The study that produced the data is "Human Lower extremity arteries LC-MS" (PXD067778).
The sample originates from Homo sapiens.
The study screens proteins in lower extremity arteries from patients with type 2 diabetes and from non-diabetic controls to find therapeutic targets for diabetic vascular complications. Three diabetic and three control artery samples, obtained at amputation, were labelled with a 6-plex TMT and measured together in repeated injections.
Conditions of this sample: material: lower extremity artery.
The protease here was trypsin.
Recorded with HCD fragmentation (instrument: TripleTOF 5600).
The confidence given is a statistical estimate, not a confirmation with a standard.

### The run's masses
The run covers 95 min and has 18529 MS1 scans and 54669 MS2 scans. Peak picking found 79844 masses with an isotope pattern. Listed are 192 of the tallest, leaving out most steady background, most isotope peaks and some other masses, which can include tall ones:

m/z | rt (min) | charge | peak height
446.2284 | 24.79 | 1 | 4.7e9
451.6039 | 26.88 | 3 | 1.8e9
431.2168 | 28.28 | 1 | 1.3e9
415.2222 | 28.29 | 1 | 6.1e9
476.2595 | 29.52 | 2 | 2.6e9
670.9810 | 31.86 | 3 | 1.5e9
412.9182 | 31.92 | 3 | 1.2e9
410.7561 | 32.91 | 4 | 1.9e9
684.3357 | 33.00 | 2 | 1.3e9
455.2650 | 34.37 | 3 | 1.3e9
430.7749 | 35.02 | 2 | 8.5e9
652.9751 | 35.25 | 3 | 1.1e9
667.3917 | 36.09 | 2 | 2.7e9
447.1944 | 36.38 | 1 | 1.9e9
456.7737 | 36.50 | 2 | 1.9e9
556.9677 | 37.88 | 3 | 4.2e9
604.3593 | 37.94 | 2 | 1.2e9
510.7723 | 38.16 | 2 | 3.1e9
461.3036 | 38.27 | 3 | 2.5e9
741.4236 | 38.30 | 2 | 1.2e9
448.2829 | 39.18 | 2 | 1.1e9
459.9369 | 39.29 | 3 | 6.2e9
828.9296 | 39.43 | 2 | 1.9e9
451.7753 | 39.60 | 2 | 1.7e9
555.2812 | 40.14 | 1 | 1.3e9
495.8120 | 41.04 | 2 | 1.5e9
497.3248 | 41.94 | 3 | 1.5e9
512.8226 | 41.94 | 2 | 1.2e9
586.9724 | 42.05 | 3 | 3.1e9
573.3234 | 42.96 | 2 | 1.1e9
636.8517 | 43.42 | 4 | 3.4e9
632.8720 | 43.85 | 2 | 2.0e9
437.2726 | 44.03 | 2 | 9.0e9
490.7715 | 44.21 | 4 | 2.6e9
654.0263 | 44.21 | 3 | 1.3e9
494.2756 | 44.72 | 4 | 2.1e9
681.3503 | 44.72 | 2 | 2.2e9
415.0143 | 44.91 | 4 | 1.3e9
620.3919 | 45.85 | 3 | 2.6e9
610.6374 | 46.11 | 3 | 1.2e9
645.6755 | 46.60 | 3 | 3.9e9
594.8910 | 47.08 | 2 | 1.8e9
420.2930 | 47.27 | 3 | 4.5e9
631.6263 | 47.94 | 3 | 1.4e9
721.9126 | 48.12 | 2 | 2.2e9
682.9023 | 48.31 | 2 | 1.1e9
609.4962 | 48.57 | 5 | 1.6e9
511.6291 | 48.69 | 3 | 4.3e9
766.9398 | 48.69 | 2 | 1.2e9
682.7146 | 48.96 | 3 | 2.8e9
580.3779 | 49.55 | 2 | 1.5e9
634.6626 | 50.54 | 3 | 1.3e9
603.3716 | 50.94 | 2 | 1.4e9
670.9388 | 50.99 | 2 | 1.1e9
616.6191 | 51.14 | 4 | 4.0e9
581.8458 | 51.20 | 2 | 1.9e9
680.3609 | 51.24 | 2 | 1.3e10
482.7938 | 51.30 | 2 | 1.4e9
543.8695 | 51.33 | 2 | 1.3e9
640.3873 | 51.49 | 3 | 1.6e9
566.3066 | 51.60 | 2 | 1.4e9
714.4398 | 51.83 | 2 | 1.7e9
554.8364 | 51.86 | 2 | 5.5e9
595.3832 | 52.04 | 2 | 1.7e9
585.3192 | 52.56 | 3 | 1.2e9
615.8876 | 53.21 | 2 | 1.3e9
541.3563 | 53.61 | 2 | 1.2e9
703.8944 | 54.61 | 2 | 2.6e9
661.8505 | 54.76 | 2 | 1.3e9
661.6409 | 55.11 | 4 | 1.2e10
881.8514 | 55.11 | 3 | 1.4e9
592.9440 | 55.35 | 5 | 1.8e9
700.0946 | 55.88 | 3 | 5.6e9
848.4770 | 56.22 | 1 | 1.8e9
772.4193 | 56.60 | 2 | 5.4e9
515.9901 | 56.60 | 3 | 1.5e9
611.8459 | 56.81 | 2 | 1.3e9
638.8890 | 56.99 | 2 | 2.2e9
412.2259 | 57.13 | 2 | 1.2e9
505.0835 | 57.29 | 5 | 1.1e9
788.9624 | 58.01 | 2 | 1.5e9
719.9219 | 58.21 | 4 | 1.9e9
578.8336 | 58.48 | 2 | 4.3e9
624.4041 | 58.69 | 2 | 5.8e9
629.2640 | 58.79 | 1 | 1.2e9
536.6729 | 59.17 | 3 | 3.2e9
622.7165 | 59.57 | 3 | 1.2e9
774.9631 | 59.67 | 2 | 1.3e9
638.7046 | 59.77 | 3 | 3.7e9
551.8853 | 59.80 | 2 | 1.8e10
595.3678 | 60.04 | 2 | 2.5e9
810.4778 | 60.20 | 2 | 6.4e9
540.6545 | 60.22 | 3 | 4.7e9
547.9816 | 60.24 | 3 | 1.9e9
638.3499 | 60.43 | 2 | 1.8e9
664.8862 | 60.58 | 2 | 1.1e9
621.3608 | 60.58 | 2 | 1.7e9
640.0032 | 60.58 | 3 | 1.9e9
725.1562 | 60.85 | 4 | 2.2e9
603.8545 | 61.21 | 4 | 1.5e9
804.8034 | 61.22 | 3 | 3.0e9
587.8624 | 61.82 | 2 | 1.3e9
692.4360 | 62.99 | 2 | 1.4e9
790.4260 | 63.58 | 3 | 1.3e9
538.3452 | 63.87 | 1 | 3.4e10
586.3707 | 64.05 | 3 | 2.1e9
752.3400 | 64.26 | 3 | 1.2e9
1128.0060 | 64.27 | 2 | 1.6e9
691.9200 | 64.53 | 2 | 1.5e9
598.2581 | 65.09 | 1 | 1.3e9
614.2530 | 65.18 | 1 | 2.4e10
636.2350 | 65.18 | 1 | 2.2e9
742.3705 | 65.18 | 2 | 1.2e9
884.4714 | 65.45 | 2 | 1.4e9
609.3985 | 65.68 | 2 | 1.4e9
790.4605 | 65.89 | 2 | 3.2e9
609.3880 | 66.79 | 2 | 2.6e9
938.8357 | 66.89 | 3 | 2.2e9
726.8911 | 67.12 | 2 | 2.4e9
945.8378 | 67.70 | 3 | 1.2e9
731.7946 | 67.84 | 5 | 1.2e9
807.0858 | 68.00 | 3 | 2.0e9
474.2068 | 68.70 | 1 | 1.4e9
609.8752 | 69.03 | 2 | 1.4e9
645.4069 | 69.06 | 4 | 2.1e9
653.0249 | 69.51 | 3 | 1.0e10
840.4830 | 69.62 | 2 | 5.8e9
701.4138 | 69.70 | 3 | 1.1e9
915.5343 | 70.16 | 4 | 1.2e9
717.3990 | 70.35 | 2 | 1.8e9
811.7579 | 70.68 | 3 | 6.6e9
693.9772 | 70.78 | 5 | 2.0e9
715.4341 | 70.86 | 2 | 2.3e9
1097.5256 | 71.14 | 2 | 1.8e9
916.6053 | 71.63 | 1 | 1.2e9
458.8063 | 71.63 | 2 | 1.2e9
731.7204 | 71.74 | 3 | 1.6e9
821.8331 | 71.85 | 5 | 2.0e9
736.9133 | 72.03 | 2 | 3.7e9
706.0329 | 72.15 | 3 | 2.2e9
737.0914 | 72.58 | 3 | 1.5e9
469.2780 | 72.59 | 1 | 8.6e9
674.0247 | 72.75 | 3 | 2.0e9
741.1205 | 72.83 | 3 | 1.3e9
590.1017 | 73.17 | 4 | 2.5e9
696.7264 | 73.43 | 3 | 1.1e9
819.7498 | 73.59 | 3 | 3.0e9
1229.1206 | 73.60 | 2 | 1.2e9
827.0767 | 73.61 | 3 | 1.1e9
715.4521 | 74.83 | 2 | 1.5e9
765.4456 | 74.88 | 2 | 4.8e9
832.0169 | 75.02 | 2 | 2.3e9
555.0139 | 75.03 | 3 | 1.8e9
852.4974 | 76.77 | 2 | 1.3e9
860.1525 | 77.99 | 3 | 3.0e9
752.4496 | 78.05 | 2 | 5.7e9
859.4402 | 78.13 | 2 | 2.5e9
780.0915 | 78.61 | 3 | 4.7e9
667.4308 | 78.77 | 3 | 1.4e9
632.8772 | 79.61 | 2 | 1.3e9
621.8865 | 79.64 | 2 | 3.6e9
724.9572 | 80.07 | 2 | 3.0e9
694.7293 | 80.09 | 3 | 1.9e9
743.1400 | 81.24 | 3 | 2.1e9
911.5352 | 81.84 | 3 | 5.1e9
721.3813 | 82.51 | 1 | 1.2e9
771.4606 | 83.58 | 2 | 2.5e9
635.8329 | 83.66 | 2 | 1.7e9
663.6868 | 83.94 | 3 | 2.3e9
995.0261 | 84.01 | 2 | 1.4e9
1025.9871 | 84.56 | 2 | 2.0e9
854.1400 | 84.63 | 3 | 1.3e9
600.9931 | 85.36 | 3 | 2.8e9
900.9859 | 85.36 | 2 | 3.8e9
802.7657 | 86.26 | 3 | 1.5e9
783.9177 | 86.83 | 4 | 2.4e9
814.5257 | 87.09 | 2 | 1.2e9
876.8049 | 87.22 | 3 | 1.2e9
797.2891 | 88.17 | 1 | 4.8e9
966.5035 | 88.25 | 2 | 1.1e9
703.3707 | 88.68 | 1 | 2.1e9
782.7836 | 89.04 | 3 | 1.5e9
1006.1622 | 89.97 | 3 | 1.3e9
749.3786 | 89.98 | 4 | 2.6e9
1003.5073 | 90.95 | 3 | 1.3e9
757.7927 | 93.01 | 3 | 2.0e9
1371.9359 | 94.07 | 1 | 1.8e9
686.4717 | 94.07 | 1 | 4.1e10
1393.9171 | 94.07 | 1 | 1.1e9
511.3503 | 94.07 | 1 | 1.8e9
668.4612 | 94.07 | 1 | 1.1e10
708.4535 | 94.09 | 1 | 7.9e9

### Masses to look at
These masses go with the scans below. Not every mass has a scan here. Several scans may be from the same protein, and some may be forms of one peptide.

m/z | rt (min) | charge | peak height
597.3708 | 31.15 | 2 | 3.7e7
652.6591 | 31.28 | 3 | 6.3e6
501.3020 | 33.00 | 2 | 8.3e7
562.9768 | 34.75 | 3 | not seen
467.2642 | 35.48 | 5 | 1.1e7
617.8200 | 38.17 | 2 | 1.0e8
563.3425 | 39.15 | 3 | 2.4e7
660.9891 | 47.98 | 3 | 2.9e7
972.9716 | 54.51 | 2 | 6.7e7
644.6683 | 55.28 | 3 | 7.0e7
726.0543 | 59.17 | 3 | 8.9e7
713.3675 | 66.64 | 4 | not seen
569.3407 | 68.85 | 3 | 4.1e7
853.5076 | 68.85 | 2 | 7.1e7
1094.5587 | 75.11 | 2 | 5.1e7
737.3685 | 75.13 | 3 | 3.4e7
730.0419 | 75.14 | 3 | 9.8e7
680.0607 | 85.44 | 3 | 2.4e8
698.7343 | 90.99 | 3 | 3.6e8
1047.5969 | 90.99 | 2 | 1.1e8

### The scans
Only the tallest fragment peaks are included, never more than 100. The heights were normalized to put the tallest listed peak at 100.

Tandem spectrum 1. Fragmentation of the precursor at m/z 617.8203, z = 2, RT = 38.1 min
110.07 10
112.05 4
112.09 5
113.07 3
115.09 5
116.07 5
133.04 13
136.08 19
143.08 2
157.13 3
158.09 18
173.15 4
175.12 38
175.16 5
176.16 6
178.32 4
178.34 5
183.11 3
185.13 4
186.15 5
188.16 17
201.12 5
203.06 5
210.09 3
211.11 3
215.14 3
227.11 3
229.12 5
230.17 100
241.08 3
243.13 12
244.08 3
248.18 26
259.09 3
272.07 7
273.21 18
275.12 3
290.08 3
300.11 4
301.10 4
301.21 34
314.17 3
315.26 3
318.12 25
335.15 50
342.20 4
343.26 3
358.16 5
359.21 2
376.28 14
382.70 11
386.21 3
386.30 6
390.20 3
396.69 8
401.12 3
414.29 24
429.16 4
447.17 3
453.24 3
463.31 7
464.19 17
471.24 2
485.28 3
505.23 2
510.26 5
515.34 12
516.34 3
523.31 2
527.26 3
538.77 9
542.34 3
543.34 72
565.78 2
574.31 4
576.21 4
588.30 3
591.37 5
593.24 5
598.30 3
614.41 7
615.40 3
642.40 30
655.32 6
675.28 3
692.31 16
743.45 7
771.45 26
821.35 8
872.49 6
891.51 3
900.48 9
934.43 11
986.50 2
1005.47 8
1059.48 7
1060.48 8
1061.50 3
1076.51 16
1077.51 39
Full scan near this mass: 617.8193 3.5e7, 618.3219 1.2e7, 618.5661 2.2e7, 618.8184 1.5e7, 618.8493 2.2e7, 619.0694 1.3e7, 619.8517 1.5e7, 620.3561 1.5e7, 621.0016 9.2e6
What each peak is: intact tag at 230.17 | b3+ at 543.34 | y2+ at 335.15 | y1+ at 175.12 | b1+ at 301.21 | b4+ at 642.40 | b5+ at 771.45 | y2-NH3+ at 318.12 | b2+ at 414.29 | a1+ at 273.21 | y1-NH3+ at 158.09 | y3+ at 464.19 | y5+ at 692.31 | imm. C(cam) at 133.04 | a3+ at 515.34 | int. LE at 243.13 | y7+ at 934.43 | b6+ at 900.48 | y6+ at 821.35 | int. EC[Carbamidomethyl]-H2O at 272.07 | a5+ at 743.45 | a4+ at 614.41 | a6+ at 872.49 | a2+ at 386.30 | int. EV at 229.12 | imm. R-NH3 at 112.09 | int. EVE at 358.16 | y4+ at 593.24 | int. EV-CO at 201.12 | y4-NH3+ at 576.21 | int. LEV at 342.20 | y3-NH3+ at 447.17 | int. EE at 259.09 | y5-NH3+ at 675.28 | int. LE-CO at 215.14 | int. EE-H2O at 241.08 | int. EV-H2O at 211.11 | int. EC[Carbamidomethyl] at 290.08 | int. LEVE at 471.24
Peptide: [TMT6plex]-ALEVEEC[Carbamidomethyl]R
Probability: 0.99

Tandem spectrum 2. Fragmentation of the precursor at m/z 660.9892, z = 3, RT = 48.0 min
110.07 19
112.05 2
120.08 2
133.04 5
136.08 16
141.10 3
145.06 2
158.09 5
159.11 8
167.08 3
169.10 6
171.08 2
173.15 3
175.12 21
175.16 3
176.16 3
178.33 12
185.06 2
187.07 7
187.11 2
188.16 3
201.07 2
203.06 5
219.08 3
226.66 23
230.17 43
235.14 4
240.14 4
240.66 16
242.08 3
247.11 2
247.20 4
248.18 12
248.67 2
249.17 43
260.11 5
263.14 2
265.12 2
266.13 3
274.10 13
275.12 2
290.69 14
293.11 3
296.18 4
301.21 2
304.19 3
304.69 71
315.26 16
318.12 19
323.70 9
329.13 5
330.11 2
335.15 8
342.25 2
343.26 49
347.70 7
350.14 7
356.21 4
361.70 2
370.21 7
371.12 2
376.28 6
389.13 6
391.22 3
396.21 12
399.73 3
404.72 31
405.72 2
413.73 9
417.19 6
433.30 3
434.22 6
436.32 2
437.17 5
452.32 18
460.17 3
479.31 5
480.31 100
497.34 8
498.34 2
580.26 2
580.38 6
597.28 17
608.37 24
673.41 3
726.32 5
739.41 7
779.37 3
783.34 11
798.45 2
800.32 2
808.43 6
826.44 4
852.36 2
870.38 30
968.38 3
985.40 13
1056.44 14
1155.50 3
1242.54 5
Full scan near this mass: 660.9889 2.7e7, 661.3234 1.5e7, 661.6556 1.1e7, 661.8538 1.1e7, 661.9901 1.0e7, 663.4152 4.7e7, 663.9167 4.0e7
What each peak is: b2+ at 480.31 | b3++ at 304.69 | b1+ at 343.26 | intact tag at 230.17 | b5-H2O++ at 404.72 | y7+ at 870.38 | b3+ at 608.37 | y1+ at 175.12 | imm. H at 110.07 | y2-NH3+ at 318.12 | a2+ at 452.32 | y4+ at 597.28 | imm. Y at 136.08 | b2++ at 240.66 | a1+ at 315.26 | y9+ at 1056.44 | y8+ at 985.40 | int. ADS at 274.10 | y6+ at 783.34 | b5++ at 413.73 | int. SV-CO at 159.11 | y2+ at 335.15 | b4+ at 739.41 | b4++ at 370.21 | int. AD at 187.07 | int. GEY at 350.14 | a3+ at 580.38 | y3+ at 434.22 | y3-NH3+ at 417.19 | int. SV-H2O at 169.10 | int. DSGE at 389.13 | b5-H2O+ at 808.43 | imm. C(cam) at 133.04 | int. SGEY at 437.17 | y1-NH3+ at 158.09 | int. QM at 260.11 | y5+ at 726.32 | y11+ at 1242.54 | b3-NH3++ at 296.18 | b5+ at 826.44 | int. YV-CO at 235.14 | y10+ at 1155.50 | int. MS at 219.08 | y8-NH3+ at 968.38 | int. HQ at 266.13 | int. EY at 293.11 | b4-NH3++ at 361.70 | int. SV at 187.11 | int. MS-H2O at 201.07 | y7-H2O+ at 852.36 | int. SG at 145.06 | int. YV at 263.14 | int. EY-CO at 265.12 | y4-NH3+ at 580.26 | a5+ at 798.45
Peptide: [TMT6plex]-LHQMSVADSGEYVC[Carbamidomethyl]R
Probability: 0.99

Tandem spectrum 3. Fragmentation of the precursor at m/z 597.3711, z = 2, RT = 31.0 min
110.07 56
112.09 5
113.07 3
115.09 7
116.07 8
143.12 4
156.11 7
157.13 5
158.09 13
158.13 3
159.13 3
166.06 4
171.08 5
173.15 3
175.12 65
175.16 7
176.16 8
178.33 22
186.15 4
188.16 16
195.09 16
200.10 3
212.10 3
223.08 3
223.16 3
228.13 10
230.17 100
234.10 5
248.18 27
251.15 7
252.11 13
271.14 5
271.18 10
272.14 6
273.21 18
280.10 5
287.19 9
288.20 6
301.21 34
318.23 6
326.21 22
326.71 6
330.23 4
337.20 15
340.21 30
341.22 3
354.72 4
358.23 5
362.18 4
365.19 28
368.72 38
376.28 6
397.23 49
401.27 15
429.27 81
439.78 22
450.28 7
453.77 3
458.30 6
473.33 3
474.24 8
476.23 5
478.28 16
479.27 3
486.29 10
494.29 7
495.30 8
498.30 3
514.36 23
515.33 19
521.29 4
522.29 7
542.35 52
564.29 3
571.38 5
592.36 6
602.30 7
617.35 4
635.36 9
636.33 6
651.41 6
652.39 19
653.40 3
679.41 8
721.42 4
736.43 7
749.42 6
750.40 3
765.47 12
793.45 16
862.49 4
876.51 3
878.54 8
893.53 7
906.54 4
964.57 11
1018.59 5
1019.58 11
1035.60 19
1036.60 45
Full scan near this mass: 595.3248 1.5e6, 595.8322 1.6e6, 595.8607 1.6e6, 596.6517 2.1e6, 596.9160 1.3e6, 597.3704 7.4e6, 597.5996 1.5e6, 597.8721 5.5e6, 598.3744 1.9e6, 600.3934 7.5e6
What each peak is: intact tag at 230.17 | b2+ at 429.27 | y1+ at 175.12 | imm. H at 110.07 | b3+ at 542.35 | b6++ at 397.23 | b5++ at 368.72 | b1+ at 301.21 | b4++ at 340.21 | int. IHGG at 365.19 | a3+ at 514.36 | y6+ at 652.39 | y5+ at 515.33 | a1+ at 273.21 | b6+ at 793.45 | int. HG at 195.09 | a2+ at 401.27 | y1-NH3+ at 158.09 | int. HGG at 252.11 | y7+ at 765.47 | y2-NH3+ at 271.18 | int. GGI at 228.13 | y6-NH3+ at 635.36 | a7+ at 878.54 | b4+ at 679.41 | b5+ at 736.43 | int. IH at 251.15 | y8+ at 893.53 | a4+ at 651.41 | y2+ at 288.20 | imm. R-NH3 at 112.09 | b7+ at 906.54 | int. GGIL at 341.22 | y5-NH3+ at 498.30 | int. IH-CO at 223.16 | y8-NH3+ at 876.51 | b7++ at 453.77
Peptide: [TMT6plex]-AQIHGGILR
Probability: 0.99

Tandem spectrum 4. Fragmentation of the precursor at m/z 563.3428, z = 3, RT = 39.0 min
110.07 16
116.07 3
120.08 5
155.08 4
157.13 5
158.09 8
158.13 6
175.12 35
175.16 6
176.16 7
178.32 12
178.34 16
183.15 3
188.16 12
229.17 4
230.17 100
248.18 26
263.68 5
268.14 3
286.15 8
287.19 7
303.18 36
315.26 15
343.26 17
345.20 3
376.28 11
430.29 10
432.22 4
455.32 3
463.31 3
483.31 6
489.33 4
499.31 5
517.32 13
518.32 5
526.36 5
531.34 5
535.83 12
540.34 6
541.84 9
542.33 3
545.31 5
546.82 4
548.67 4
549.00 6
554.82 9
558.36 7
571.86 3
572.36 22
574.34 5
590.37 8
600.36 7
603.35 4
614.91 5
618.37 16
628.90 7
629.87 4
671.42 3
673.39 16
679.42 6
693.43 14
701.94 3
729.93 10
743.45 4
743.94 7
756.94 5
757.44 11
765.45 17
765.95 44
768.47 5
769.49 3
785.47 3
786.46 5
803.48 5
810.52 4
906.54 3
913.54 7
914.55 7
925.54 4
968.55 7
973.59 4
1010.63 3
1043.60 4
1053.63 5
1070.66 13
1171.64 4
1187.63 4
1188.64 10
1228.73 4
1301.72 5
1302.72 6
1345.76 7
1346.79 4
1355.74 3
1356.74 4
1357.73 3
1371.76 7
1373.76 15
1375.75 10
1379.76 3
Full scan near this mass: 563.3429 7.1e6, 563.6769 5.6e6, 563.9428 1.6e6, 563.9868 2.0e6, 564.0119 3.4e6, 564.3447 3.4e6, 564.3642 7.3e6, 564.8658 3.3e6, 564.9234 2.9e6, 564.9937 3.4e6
What each peak is: intact tag at 230.17 | y2+ at 303.18 | y1+ at 175.12 | b7++ at 572.36 | b1+ at 343.26 | b4+ at 618.37 | y10++ at 673.39 | a1+ at 315.26 | b9++ at 693.43 | b3+ at 517.32 | y7+ at 1070.66 | y7++ at 535.83 | b2+ at 430.29 | y2-NH3+ at 286.15 | a4+ at 590.37 | y1-NH3+ at 158.09 | y10+ at 1345.76 | b4-H2O+ at 600.36 | b8++ at 628.90 | y7-NH3+ at 1053.63 | y4+ at 545.31 | int. PAK[TMT6plex] at 526.36 | b6+ at 786.46 | b3-H2O+ at 499.31 | y9++ at 629.87 | y3+ at 432.22 | a3+ at 489.33
Peptide: [TMT6plex]-ISSTPAK[TMT6plex]LEQR
Probability: 0.99

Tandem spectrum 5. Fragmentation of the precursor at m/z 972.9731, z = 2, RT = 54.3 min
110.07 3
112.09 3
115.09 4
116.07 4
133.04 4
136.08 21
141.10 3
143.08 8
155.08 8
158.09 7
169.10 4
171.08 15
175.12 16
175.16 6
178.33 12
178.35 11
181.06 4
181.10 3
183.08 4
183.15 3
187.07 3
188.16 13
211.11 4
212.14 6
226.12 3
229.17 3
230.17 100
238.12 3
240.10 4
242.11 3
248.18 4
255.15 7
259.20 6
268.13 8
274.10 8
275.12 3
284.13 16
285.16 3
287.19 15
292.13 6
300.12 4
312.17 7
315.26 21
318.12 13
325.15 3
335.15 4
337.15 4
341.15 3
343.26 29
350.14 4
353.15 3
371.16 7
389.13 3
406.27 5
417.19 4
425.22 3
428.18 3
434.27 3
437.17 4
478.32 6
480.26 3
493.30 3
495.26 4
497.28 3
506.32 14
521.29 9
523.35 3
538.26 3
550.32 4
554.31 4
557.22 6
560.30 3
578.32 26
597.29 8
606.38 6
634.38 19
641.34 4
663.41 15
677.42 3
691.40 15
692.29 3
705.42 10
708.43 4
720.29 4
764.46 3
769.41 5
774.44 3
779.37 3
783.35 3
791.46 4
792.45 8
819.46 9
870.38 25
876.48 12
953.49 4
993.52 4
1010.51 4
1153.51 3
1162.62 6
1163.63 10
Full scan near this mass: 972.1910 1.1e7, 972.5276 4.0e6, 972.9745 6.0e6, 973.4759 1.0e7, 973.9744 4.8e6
What each peak is: intact tag at 230.17 | b1+ at 343.26 | y7+ at 870.38 | imm. Y at 136.08 | a1+ at 315.26 | b3+ at 634.38 | y1+ at 175.12 | int. PAD at 284.13 | b2+ at 506.32 | y2-NH3+ at 318.12 | b4+ at 705.42 | b5+ at 792.45 | int. ADS at 274.10 | y4+ at 597.29 | y1-NH3+ at 158.09 | int. SPAD at 371.16 | a2+ at 478.32 | int. PADSGE at 557.22 | a3+ at 606.38 | int. SGEY at 437.17 | int. GEY at 350.14 | imm. C(cam) at 133.04 | y2+ at 335.15 | y3-NH3+ at 417.19 | y6+ at 783.35 | imm. R-NH3 at 112.09 | y10+ at 1153.51 | a5+ at 764.46 | a4+ at 677.42 | int. DSGE at 389.13 | b5-H2O+ at 774.44 | int. PADSG at 428.18
Peptide: [TMT6plex]-LYQASPADSGEYVC[Carbamidomethyl]R
Probability: 0.99

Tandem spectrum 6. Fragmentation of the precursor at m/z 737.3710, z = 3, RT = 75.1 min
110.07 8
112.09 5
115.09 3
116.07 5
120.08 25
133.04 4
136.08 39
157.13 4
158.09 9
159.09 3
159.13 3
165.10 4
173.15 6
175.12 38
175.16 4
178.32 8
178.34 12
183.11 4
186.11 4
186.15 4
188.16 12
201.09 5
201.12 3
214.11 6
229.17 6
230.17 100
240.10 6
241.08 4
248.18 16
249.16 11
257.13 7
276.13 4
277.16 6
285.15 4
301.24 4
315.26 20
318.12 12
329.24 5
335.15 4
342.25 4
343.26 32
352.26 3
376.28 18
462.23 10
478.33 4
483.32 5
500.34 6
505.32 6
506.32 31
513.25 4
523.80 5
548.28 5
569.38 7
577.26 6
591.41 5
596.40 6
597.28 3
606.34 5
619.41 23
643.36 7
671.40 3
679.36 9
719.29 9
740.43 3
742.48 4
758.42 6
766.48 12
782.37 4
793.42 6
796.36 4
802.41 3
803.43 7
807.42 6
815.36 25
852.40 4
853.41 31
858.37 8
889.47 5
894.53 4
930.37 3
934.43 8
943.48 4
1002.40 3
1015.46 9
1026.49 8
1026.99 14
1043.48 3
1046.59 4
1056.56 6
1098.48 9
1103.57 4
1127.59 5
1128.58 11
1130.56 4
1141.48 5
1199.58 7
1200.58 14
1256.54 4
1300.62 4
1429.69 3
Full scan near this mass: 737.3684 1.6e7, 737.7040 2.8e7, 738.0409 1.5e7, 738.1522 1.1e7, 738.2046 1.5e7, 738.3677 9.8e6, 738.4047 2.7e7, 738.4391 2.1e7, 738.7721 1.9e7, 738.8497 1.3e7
What each peak is: intact tag at 230.17 | imm. Y at 136.08 | y1+ at 175.12 | b1+ at 343.26 | b2+ at 506.32 | y7+ at 853.41 | imm. F at 120.08 | b3+ at 619.41 | a1+ at 315.26 | y2-NH3+ at 318.12 | b4+ at 766.48 | y1-NH3+ at 158.09 | y16++ at 934.43 | int. AGQ at 257.13 | y10-NH3+ at 1141.48 | a3+ at 591.41 | imm. R-NH3 at 112.09 | b5+ at 894.53 | y6+ at 782.37 | y2+ at 335.15 | imm. C(cam) at 133.04 | y14++ at 796.36 | a2+ at 478.33 | y4+ at 597.28
Peptide: [TMT6plex]-LYIFQASPADAGQYVC[Carbamidomethyl]R with a sodium ion in place of a proton (+21.982 Da) (unlocalised)
Probability: 0.90

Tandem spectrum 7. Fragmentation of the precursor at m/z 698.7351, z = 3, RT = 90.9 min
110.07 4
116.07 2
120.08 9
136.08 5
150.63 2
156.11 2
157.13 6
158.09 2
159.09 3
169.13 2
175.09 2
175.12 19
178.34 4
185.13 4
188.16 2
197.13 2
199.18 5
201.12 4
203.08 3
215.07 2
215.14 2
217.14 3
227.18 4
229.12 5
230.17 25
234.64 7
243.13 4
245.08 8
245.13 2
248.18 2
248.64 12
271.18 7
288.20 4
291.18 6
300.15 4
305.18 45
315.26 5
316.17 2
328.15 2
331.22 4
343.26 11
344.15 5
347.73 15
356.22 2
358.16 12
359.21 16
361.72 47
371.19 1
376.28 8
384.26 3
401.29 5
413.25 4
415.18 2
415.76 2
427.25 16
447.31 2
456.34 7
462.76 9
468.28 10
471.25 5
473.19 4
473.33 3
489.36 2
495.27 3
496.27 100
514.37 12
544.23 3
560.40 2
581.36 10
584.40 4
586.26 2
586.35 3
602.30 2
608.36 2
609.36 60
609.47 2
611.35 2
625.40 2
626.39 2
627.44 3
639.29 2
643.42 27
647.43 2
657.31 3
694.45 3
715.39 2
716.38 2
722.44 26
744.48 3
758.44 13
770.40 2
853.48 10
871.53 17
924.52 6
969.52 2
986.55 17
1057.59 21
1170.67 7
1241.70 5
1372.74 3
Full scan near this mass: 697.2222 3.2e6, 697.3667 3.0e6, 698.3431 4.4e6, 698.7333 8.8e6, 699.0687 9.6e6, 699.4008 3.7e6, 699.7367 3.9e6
What each peak is: b2+ at 496.27 | b3+ at 609.36 | b4++ at 361.72 | b3++ at 305.18 | y5+ at 643.42 | b4+ at 722.44 | intact tag at 230.17 | y9+ at 1057.59 | y1+ at 175.12 | y8+ at 986.55 | y7+ at 871.53 | b1+ at 359.21 | b5++ at 427.25 | y6+ at 758.44 | b2++ at 248.64 | y4+ at 514.37 | int. LDE at 358.16 | a2+ at 468.28 | a3+ at 581.36 | b5+ at 853.48 | b6++ at 462.76 | int. DE at 245.08 | y2-NH3+ at 271.18 | y10+ at 1170.67 | int. AL-CO at 157.13 | b6+ at 924.52 | int. DL at 229.12 | y11+ at 1241.70 | int. DLD at 344.15 | int. LL-CO at 199.18 | y3+ at 401.29 | int. LDEL at 471.25 | int. DLDE at 473.19 | imm. H at 110.07 | int. LAD at 300.15 | a1+ at 331.22 | int. LL at 227.18 | int. AL at 185.13 | y2+ at 288.20 | int. DL-CO at 201.12 | int. EL at 243.13 | y3-NH3+ at 384.26 | int. MA at 203.08 | int. HLLM at 495.27 | a4+ at 694.45 | int. LM-CO at 217.14 | y12+ at 1372.74 | int. ADLD at 415.18 | int. LMA at 316.17 | y1-NH3+ at 158.09 | y5-H2O+ at 625.40 | y8-NH3+ at 969.52 | int. EL-CO at 215.14 | int. LM at 245.13 | y5-NH3+ at 626.39 | int. MA-CO at 175.09 | int. ELL at 356.22 | int. ALAD at 371.19
Peptide: [TMT6plex]-EHLLMALADLDELLIR
Probability: 0.99

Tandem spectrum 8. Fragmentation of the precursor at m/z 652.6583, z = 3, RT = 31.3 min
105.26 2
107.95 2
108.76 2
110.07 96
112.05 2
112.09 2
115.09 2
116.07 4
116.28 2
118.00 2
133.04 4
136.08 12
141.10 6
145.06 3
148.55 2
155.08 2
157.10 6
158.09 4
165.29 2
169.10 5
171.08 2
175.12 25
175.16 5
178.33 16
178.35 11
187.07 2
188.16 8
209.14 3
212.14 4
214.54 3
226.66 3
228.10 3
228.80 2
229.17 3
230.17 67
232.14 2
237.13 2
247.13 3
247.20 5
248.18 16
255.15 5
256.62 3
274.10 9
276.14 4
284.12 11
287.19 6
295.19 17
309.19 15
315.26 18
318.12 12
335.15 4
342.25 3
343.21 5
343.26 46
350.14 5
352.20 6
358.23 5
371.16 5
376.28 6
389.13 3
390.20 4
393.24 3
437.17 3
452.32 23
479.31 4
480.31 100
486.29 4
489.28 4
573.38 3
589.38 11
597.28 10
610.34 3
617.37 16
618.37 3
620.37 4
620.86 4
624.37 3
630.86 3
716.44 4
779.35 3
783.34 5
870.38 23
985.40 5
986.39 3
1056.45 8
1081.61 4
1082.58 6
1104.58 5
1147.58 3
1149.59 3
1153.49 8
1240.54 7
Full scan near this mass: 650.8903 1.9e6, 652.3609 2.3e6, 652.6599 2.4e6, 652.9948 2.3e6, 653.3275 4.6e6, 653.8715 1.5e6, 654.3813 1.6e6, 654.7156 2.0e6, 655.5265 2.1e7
What each peak is: b2+ at 480.31 | imm. H at 110.07 | intact tag at 230.17 | b1+ at 343.26 | y1+ at 175.12 | y7+ at 870.38 | a2+ at 452.32 | a1+ at 315.26 | b3+ at 617.37 | b3++ at 309.19 | y2-NH3+ at 318.12 | imm. Y at 136.08 | int. PAD at 284.12 | a3+ at 589.38 | y4+ at 597.28 | int. ADS at 274.10 | y9+ at 1056.45 | y10+ at 1153.49 | y11+ at 1240.54 | int. PA-CO at 141.10 | int. PA at 169.10 | y6+ at 783.34 | int. SPAD at 371.16 | y8+ at 985.40 | int. GEY at 350.14 | imm. C(cam) at 133.04 | y1-NH3+ at 158.09 | y2+ at 335.15 | b7++ at 486.29 | b4+ at 716.44 | int. DSGE at 389.13 | b5-H2O++ at 393.24 | int. SGEY at 437.17 | int. SG at 145.06 | int. HV-CO at 209.14 | int. HV at 237.13 | int. AD at 187.07 | imm. R-NH3 at 112.09
Peptide: [TMT6plex]-LHHVSPADSGEYVC[Carbamidomethyl]R
Probability: 0.99

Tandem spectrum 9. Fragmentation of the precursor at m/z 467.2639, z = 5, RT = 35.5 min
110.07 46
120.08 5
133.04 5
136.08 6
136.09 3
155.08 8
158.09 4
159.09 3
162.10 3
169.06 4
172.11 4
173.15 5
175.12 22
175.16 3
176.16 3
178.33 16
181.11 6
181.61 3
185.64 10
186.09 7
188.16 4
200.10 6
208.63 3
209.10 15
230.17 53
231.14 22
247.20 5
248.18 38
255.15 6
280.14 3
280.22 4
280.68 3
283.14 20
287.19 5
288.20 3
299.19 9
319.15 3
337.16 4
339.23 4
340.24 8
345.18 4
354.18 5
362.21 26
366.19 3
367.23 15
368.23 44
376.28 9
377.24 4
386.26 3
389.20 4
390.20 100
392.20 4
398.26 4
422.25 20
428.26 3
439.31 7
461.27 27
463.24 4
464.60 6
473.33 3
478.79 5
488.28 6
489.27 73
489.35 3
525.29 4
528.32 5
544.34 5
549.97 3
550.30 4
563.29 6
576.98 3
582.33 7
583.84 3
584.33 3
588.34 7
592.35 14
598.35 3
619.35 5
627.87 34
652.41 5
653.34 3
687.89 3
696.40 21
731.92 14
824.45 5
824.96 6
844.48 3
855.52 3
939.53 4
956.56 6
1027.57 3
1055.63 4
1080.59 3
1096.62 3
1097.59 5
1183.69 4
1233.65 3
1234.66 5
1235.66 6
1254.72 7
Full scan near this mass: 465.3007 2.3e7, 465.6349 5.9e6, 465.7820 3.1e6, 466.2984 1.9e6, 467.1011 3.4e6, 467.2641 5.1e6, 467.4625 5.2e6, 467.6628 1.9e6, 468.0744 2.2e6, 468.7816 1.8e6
What each peak is: b1+ at 390.20 | b2+ at 489.27 | intact tag at 230.17 | imm. H at 110.07 | y8++ at 627.87 | a2+ at 461.27 | a1+ at 362.21 | y1+ at 175.12 | y9++ at 696.40 | int. PGQ at 283.14 | int. AH at 209.10 | y10++ at 731.92 | y7++ at 592.35 | int. PG at 155.08 | b3+ at 588.34 | int. GQ at 186.09 | y13+++ at 582.33 | y8+ at 1254.72 | y12++ M+1 at 824.96 | int. AH-CO at 181.11 | int. QA at 200.10 | y9+++ at 464.60 | y5+ at 956.56 | y10+++ at 488.28 | y8-NH3++ at 619.35 | y5++ at 478.79 | y12++ at 824.45 | int. PGQA at 354.18 | y3-NH3+ at 652.41 | imm. C(cam) at 133.04 | y6++ at 528.32 | int. QA-CO at 172.11 | int. QAH at 337.16 | y6+ at 1055.63 | y7+ at 1183.69 | y1-NH3+ at 158.09 | y5-NH3+ at 939.53 | int. AHA at 280.14 | y4+ at 855.52 | y12+++ at 549.97 | y7-NH3++ M+1 at 584.33 | y4++ at 428.26 | y7-NH3++ at 583.84 | y9-NH3++ at 687.89 | imm. W at 159.09
Peptide: [TMT6plex]-C[Carbamidomethyl]VVPGQAHAQVTWHK[TMT6plex]R
Probability: 0.99

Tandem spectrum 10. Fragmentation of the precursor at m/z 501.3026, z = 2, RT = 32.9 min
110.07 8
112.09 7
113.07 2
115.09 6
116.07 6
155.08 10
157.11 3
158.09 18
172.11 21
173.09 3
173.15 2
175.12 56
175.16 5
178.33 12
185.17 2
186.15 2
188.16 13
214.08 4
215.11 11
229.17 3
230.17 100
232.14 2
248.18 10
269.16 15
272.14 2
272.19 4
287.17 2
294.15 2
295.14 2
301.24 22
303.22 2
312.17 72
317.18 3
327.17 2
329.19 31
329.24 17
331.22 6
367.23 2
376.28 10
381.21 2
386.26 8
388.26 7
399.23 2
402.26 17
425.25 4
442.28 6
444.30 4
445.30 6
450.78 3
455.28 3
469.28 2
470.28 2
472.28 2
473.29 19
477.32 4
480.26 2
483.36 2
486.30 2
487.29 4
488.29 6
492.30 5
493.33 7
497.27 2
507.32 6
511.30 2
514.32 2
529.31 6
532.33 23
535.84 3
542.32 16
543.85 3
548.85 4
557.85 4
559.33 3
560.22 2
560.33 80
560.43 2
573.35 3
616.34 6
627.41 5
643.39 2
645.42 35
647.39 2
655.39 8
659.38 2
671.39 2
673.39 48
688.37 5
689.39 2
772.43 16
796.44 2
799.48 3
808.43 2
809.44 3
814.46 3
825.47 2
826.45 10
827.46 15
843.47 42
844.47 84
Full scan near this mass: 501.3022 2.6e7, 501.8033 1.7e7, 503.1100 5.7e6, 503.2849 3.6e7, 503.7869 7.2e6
What each peak is: intact tag at 230.17 | b4+ at 560.33 | y3-NH3+ at 312.17 | y1+ at 175.12 | y3+ at 329.19 | a4+ at 532.33 | a1+ at 301.24 | b3+ at 473.29 | y1-NH3+ at 158.09 | b1+ at 329.24 | b4-H2O+ at 542.32 | y2-NH3+ at 215.11 | b2+ at 386.26 | imm. R-NH3 at 112.09 | a3+ at 445.30 | y5+ at 529.31 | y6+ at 616.34 | y4+ at 442.28 | precursor-H2O++ at 492.30 | y4-NH3+ at 425.25 | y1-H2O+ at 157.11 | b3-H2O+ at 455.28 | y2+ at 232.14 | y5-H2O+ at 511.30
Peptide: [TMT6plex]-VGSSLPGR
Probability: 0.99

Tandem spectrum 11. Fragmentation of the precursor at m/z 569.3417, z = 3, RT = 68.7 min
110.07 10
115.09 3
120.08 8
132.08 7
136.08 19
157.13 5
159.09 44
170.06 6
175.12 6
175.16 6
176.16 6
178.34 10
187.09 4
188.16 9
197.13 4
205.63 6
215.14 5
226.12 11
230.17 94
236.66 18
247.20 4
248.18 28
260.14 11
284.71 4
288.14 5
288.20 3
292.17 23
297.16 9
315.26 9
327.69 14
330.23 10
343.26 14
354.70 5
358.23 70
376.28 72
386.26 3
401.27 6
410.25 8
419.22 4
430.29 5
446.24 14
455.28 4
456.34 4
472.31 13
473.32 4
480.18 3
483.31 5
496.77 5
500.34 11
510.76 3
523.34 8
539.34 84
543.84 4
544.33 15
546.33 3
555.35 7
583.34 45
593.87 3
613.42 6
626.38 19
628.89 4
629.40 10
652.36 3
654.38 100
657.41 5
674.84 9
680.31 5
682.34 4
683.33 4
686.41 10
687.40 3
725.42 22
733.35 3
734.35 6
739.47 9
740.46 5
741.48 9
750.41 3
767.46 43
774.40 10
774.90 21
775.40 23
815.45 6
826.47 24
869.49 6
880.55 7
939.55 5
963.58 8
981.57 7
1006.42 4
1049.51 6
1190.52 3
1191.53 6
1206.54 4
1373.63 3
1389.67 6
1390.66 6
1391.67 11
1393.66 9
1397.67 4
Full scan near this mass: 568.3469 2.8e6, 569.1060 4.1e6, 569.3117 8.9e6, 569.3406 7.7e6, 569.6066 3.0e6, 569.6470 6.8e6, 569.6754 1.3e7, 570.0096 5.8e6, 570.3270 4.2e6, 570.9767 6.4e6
What each peak is: b4+ at 654.38 | intact tag at 230.17 | y2+ at 539.34 | y1+ at 376.28 | b1+ at 358.23 | b3+ at 583.34 | imm. W at 159.09 | b5+ at 767.46 | y4+ at 826.47 | y3+ at 725.42 | imm. Y at 136.08 | a4+ at 626.38 | int. PQ at 226.12 | int. TW-CO at 260.14 | a1+ at 330.23 | int. PQA at 297.16 | a5+ at 739.47 | b7-H2O+ at 963.58 | b6+ at 880.55 | a3+ at 555.35 | int. IT at 215.14 | int. TW at 288.14 | y5+ at 939.55 | y3-NH3++ at 354.70 | int. IT-H2O at 197.13 | b2+ at 455.28
Peptide: [TMT6plex]-QPQAIITWYK[TMT6plex]
Probability: 0.99

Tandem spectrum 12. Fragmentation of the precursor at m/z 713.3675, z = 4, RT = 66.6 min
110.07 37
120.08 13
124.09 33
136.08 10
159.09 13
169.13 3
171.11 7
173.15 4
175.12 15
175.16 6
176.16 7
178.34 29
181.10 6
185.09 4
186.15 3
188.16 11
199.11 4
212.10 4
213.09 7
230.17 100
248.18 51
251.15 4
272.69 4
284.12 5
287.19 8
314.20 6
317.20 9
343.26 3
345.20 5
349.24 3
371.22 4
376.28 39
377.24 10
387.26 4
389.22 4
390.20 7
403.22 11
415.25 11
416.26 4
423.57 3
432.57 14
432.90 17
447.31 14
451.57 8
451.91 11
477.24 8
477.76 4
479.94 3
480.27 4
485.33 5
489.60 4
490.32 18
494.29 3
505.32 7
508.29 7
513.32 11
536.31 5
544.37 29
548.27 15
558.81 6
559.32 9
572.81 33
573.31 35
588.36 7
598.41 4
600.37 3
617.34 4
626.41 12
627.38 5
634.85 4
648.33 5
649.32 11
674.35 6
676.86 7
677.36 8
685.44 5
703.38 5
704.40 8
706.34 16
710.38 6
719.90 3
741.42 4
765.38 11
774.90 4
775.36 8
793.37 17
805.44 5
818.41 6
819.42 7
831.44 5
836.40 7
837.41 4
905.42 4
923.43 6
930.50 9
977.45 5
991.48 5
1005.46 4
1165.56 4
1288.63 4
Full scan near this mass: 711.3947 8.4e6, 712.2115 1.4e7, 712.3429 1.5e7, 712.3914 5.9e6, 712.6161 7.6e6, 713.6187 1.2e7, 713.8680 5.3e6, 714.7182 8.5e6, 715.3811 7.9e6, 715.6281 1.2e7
What each peak is: nothing assigned
Peptide: unknown

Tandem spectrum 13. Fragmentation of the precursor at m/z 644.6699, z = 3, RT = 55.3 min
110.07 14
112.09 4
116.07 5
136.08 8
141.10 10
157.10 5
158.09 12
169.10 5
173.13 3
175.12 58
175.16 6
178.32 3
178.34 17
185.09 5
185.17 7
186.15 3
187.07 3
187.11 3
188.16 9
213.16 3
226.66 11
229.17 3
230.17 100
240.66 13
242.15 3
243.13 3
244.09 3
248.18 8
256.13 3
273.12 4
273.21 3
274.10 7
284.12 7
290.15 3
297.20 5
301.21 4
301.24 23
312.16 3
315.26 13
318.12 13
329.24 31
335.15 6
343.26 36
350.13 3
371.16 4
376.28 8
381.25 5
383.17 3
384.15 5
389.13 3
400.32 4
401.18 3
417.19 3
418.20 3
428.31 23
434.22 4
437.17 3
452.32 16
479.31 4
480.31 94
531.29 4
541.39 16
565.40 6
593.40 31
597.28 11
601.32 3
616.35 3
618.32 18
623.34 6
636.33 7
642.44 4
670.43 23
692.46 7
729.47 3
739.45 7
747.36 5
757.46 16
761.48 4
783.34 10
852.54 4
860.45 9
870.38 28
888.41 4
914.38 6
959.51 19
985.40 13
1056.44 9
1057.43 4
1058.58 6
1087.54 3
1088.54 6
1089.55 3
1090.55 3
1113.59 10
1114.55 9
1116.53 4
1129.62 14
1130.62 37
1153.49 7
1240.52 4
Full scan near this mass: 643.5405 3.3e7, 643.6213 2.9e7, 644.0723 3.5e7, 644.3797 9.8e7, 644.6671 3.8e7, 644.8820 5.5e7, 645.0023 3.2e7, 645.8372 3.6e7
What each peak is: intact tag at 230.17 | b2+ at 480.31 | y1+ at 175.12 | b1+ at 343.26 | b3+ at 593.40 | y7+ at 870.38 | a2+ at 452.32 | imm. H at 110.07 | y8+ at 985.40 | a1+ at 315.26 | b2++ at 240.66 | y2-NH3+ at 318.12 | y1-NH3+ at 158.09 | y4+ at 597.28 | int. PA-CO at 141.10 | y6+ at 783.34 | y9+ at 1056.44 | imm. Y at 136.08 | int. PAD at 284.12 | y10+ at 1153.49 | b4+ at 692.46 | int. LV-CO at 185.17 | int. ADS at 274.10 | a3+ at 565.40 | y2+ at 335.15 | int. PA at 169.10 | int. SP at 185.09 | int. SP-CO at 157.10 | b3++ at 297.20 | b5-H2O++ at 381.25 | b5-H2O+ at 761.48 | int. SPAD at 371.16 | y3+ at 434.22 | y11+ at 1240.52 | imm. R-NH3 at 112.09 | int. AD at 187.07 | int. DSGE at 389.13 | int. SGEY at 437.17 | int. VS at 187.11 | int. LV at 213.16 | y3-NH3+ at 417.19 | int. GEY at 350.13 | int. SPA at 256.13
Peptide: [TMT6plex]-LHLVSPADSGEYVC[Carbamidomethyl]R
Probability: 0.99
Apparently also in the isolation window: [TMT6plex]-VVIESLQDR, 2+, precursor 644.38. Ions: y2+ at 290.15 | y3+ at 418.20 | b2+ at 428.31 | y4+ at 531.29 | b3+ at 541.39 | y5+ at 618.32 | b4+ at 670.43 | y6+ at 747.36 | b5+ at 757.46 | y7+ at 860.45 | y8+ at 959.51

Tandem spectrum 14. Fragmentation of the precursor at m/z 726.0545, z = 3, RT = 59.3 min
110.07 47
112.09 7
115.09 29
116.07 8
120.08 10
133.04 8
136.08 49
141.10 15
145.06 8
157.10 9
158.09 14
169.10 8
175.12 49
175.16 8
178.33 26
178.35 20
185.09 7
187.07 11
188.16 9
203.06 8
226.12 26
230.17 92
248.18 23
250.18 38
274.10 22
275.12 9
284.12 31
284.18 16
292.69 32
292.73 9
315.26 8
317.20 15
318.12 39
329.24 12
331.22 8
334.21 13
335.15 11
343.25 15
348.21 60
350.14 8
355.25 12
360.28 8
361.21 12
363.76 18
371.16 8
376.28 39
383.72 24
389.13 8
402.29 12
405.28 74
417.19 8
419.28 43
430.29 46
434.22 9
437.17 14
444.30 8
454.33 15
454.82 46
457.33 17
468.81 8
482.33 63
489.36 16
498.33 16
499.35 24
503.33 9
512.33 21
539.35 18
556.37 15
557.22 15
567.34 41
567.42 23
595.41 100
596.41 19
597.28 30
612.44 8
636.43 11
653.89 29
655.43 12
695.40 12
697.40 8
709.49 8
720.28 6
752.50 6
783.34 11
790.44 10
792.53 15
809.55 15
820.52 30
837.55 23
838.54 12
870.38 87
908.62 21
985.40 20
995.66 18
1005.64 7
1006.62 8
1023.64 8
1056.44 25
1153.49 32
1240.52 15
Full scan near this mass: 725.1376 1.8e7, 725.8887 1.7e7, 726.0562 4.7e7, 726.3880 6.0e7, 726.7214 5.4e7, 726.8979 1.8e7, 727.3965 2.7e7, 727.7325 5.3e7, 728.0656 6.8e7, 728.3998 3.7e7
What each peak is: b3-NH3+ at 595.41 | intact tag at 230.17 | y7+ at 870.38 | b2-NH3+ at 482.33 | imm. Y at 136.08 | y1+ at 175.12 | b5++ at 419.28 | y2-NH3+ at 318.12 | b2++ at 250.18 | y10+ at 1153.49 | int. PAD at 284.12 | y4+ at 597.28 | b5-NH3+ at 820.52 | b10++ at 653.89 | int. PQ at 226.12 | y9+ at 1056.44 | b2+ at 499.35 | b5+ at 837.55 | int. ADS at 274.10 | b7++ at 512.33 | y8+ at 985.40 | a7+ at 995.66 | int. PADSGE at 557.22 | y11+ at 1240.52 | int. PA-CO at 141.10 | a5+ at 809.55 | b1+ at 343.25 | y1-NH3+ at 158.09 | int. SGEY at 437.17 | b4++ at 355.25 | y6+ at 783.34 | int. AD at 187.07 | y2+ at 335.15 | b13++ at 790.44 | b7-H2O++ at 503.33 | y3+ at 434.22 | int. SP-CO at 157.10 | b4+ at 709.49 | int. GEY at 350.14 | b7-NH3+ at 1006.62 | b6++ at 468.81 | int. SPAD at 371.16 | imm. C(cam) at 133.04 | a1+ at 315.26 | b7+ at 1023.64 | b11++ at 697.40 | b3+ at 612.44 | int. SG at 145.06 | int. DSGE at 389.13 | y3-NH3+ at 417.19 | int. PA at 169.10 | b7-H2O+ at 1005.64 | imm. R-NH3 at 112.09 | int. SP at 185.09
Peptide: [TMT6plex]-LRLPQVSPADSGEYVC[Carbamidomethyl]R
Probability: 0.99

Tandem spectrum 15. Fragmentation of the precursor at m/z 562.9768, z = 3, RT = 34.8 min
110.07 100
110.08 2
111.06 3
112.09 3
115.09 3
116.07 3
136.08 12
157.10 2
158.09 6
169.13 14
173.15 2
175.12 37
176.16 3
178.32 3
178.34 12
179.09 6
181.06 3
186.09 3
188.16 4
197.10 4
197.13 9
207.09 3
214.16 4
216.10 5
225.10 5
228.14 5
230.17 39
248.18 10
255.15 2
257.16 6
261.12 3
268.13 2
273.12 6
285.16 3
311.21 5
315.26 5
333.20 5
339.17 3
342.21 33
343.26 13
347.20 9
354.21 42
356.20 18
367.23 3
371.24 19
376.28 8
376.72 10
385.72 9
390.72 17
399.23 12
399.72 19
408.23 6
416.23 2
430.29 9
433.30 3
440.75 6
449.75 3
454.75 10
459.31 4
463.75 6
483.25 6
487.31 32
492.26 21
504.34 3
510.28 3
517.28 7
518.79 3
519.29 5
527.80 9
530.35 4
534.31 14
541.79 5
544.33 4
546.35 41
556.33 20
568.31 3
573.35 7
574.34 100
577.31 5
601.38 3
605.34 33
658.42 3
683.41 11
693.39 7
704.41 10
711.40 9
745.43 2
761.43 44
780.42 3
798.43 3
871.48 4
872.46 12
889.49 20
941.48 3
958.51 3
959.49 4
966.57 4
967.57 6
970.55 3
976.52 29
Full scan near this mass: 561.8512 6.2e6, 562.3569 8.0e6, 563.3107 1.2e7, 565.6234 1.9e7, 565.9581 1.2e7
What each peak is: b4+ at 574.34 | imm. H at 110.07 | y7+ at 761.43 | y3-NH3+ at 354.21 | a4+ at 546.35 | intact tag at 230.17 | y1+ at 175.12 | y5+ at 605.34 | b3+ at 487.31 | y9+ at 976.52 | b8++ at 492.26 | b4-H2O+ at 556.33 | y8+ at 889.49 | b6++ at 399.72 | y3+ at 371.24 | b5++ at 356.20 | b6-H2O++ at 390.72 | y4+ at 534.31 | int. PV-CO at 169.13 | b1+ at 343.26 | y8-NH3+ at 872.46 | imm. Y at 136.08 | a5+ at 683.41 | b7-H2O++ at 454.75 | y6+ at 704.41 | b2+ at 430.29 | b5+ at 711.40 | b5-H2O++ at 347.20 | int. PV at 197.13 | b5-H2O+ at 693.39 | y4-NH3+ at 517.28 | b8-H2O++ at 483.25 | int. SQG at 273.12 | b7++ at 463.75 | y2-NH3+ at 257.16 | y1-NH3+ at 158.09 | a1+ at 315.26 | int. GVA at 228.14 | b9++ at 541.79 | int. SQ at 216.10 | int. SH at 225.10 | b10++ at 577.31 | y9-NH3+ at 959.49 | int. SH-CO at 197.10 | a3+ at 459.31 | b6-H2O+ at 780.42 | b10-H2O++ at 568.31 | b6+ at 798.43 | y9-H2O+ at 958.51 | int. QGV at 285.16 | int. YP at 261.12 | imm. R-NH3 at 112.09 | int. QG at 186.09 | int. SH-H2O at 207.09 | int. GV at 157.10
Peptide: [TMT6plex]-LSGSHSQGVAYPVR
Probability: 0.99

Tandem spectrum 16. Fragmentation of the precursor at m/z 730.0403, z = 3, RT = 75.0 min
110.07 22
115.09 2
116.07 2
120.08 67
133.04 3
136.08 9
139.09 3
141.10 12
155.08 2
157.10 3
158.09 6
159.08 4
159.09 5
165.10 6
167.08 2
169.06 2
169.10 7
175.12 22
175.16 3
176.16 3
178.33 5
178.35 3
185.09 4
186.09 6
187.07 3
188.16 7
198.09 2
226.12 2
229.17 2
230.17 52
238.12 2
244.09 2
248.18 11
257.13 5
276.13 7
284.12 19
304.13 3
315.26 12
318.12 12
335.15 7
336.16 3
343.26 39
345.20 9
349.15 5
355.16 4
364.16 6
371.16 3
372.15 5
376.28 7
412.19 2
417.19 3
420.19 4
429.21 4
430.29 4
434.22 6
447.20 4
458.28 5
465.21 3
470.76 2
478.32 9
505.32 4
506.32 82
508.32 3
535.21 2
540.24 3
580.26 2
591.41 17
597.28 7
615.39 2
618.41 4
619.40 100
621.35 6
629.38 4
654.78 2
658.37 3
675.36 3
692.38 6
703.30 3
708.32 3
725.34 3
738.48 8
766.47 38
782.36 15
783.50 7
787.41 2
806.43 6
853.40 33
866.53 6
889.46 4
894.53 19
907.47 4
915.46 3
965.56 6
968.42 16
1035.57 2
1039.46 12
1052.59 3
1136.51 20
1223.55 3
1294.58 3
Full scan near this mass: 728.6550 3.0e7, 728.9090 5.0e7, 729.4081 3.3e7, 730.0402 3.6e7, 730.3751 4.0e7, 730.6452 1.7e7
Relative to scan 6, the neutral mass is about 21.99 Da lighter. The peaks in common include scan 6's b3+, b4+, b5+, y1+, y2+, y4+, y6+ and y7+.
What each peak is: b3+ at 619.40 | b2+ at 506.32 | imm. F at 120.08 | intact tag at 230.17 | b1+ at 343.26 | b4+ at 766.47 | y7+ at 853.40 | y1+ at 175.12 | y10+ at 1136.51 | int. PAD at 284.12 | b5+ at 894.53 | a3+ at 591.41 | y8+ at 968.42 | y6+ at 782.36 | y2-NH3+ at 318.12 | y9+ at 1039.46 | a1+ at 315.26 | int. PA-CO at 141.10 | imm. Y at 136.08 | a2+ at 478.32 | a4+ at 738.48 | y4+ at 597.28 | int. FQ at 276.13 | int. PA at 169.10 | y2+ at 335.15 | y3+ at 434.22 | a5+ at 866.53 | int. GQ at 186.09 | b6+ at 965.56 | y1-NH3+ at 158.09 | int. AGQ at 257.13 | int. DAGQ at 372.15 | int. GQY at 349.15 | int. AS at 159.08 | int. PADA at 355.16 | int. SP at 185.09 | int. AGQY at 420.19 | int. PADAGQ at 540.24 | y3-NH3+ at 417.19 | int. SP-CO at 157.10 | y11+ at 1223.55 | int. AD at 187.07 | imm. C(cam) at 133.04 | y5+ at 725.34 | y12+ at 1294.58 | b7+ at 1052.59 | y5-NH3+ at 708.32 | int. SPAD at 371.16 | int. PADAG at 412.19 | int. SP-H2O at 167.08 | y4-NH3+ at 580.26 | int. DAG at 244.09 | b7-NH3+ at 1035.57
Peptide: [TMT6plex]-LYIFQASPADAGQYVC[Carbamidomethyl]R
Probability: 0.99

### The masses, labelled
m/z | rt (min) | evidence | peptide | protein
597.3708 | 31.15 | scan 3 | [TMT6plex]-AQIHGGILR | HSPG2
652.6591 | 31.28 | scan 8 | [TMT6plex]-LHHVSPADSGEYVC[Carbamidomethyl]R | HSPG2
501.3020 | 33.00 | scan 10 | [TMT6plex]-VGSSLPGR | HSPG2
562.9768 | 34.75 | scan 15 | [TMT6plex]-LSGSHSQGVAYPVR | HSPG2
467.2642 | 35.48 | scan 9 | [TMT6plex]-C[Carbamidomethyl]VVPGQAHAQVTWHK[TMT6plex]R | HSPG2
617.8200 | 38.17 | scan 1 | [TMT6plex]-ALEVEEC[Carbamidomethyl]R | HSPG2
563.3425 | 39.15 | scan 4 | [TMT6plex]-ISSTPAK[TMT6plex]LEQR | HSPG2
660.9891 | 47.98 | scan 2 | [TMT6plex]-LHQMSVADSGEYVC[Carbamidomethyl]R | HSPG2
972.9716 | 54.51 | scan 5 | [TMT6plex]-LYQASPADSGEYVC[Carbamidomethyl]R | HSPG2
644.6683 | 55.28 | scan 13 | [TMT6plex]-LHLVSPADSGEYVC[Carbamidomethyl]R | HSPG2
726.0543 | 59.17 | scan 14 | [TMT6plex]-LRLPQVSPADSGEYVC[Carbamidomethyl]R | HSPG2
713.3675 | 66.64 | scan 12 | unknown | -
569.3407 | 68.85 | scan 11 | [TMT6plex]-QPQAIITWYK[TMT6plex] | HSPG2
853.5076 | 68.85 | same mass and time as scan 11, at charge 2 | [TMT6plex]-QPQAIITWYK[TMT6plex] | HSPG2
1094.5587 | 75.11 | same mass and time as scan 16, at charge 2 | [TMT6plex]-LYIFQASPADAGQYVC[Carbamidomethyl]R | HSPG2
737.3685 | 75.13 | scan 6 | [TMT6plex]-LYIFQASPADAGQYVC[Carbamidomethyl]R with a sodium ion in place of a proton (+21.982 Da) (unlocalised) | HSPG2
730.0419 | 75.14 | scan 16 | [TMT6plex]-LYIFQASPADAGQYVC[Carbamidomethyl]R | HSPG2
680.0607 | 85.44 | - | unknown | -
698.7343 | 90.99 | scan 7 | [TMT6plex]-EHLLMALADLDELLIR | HSPG2
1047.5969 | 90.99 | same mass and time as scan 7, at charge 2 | [TMT6plex]-EHLLMALADLDELLIR | HSPG2

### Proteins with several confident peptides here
- Scans 1, 2, 3, 4, 5, 6, 7, 8, 9, 10, 11, 13, 14, 15 and 16: 14 peptides of Basement membrane-specific heparan sulfate proteoglycan core protein (HSPG2, P98160). These scans cover residues 1479-1494, 1524-1531, 1911-1919, 2102-2118, 2173-2188, 2296-2312, 2394-2408, 2524-2537, 2656-2665, 2683-2697, 2780-2794, 2978-2992, 3149-3159 and 3335-3342 of its 4391 residues.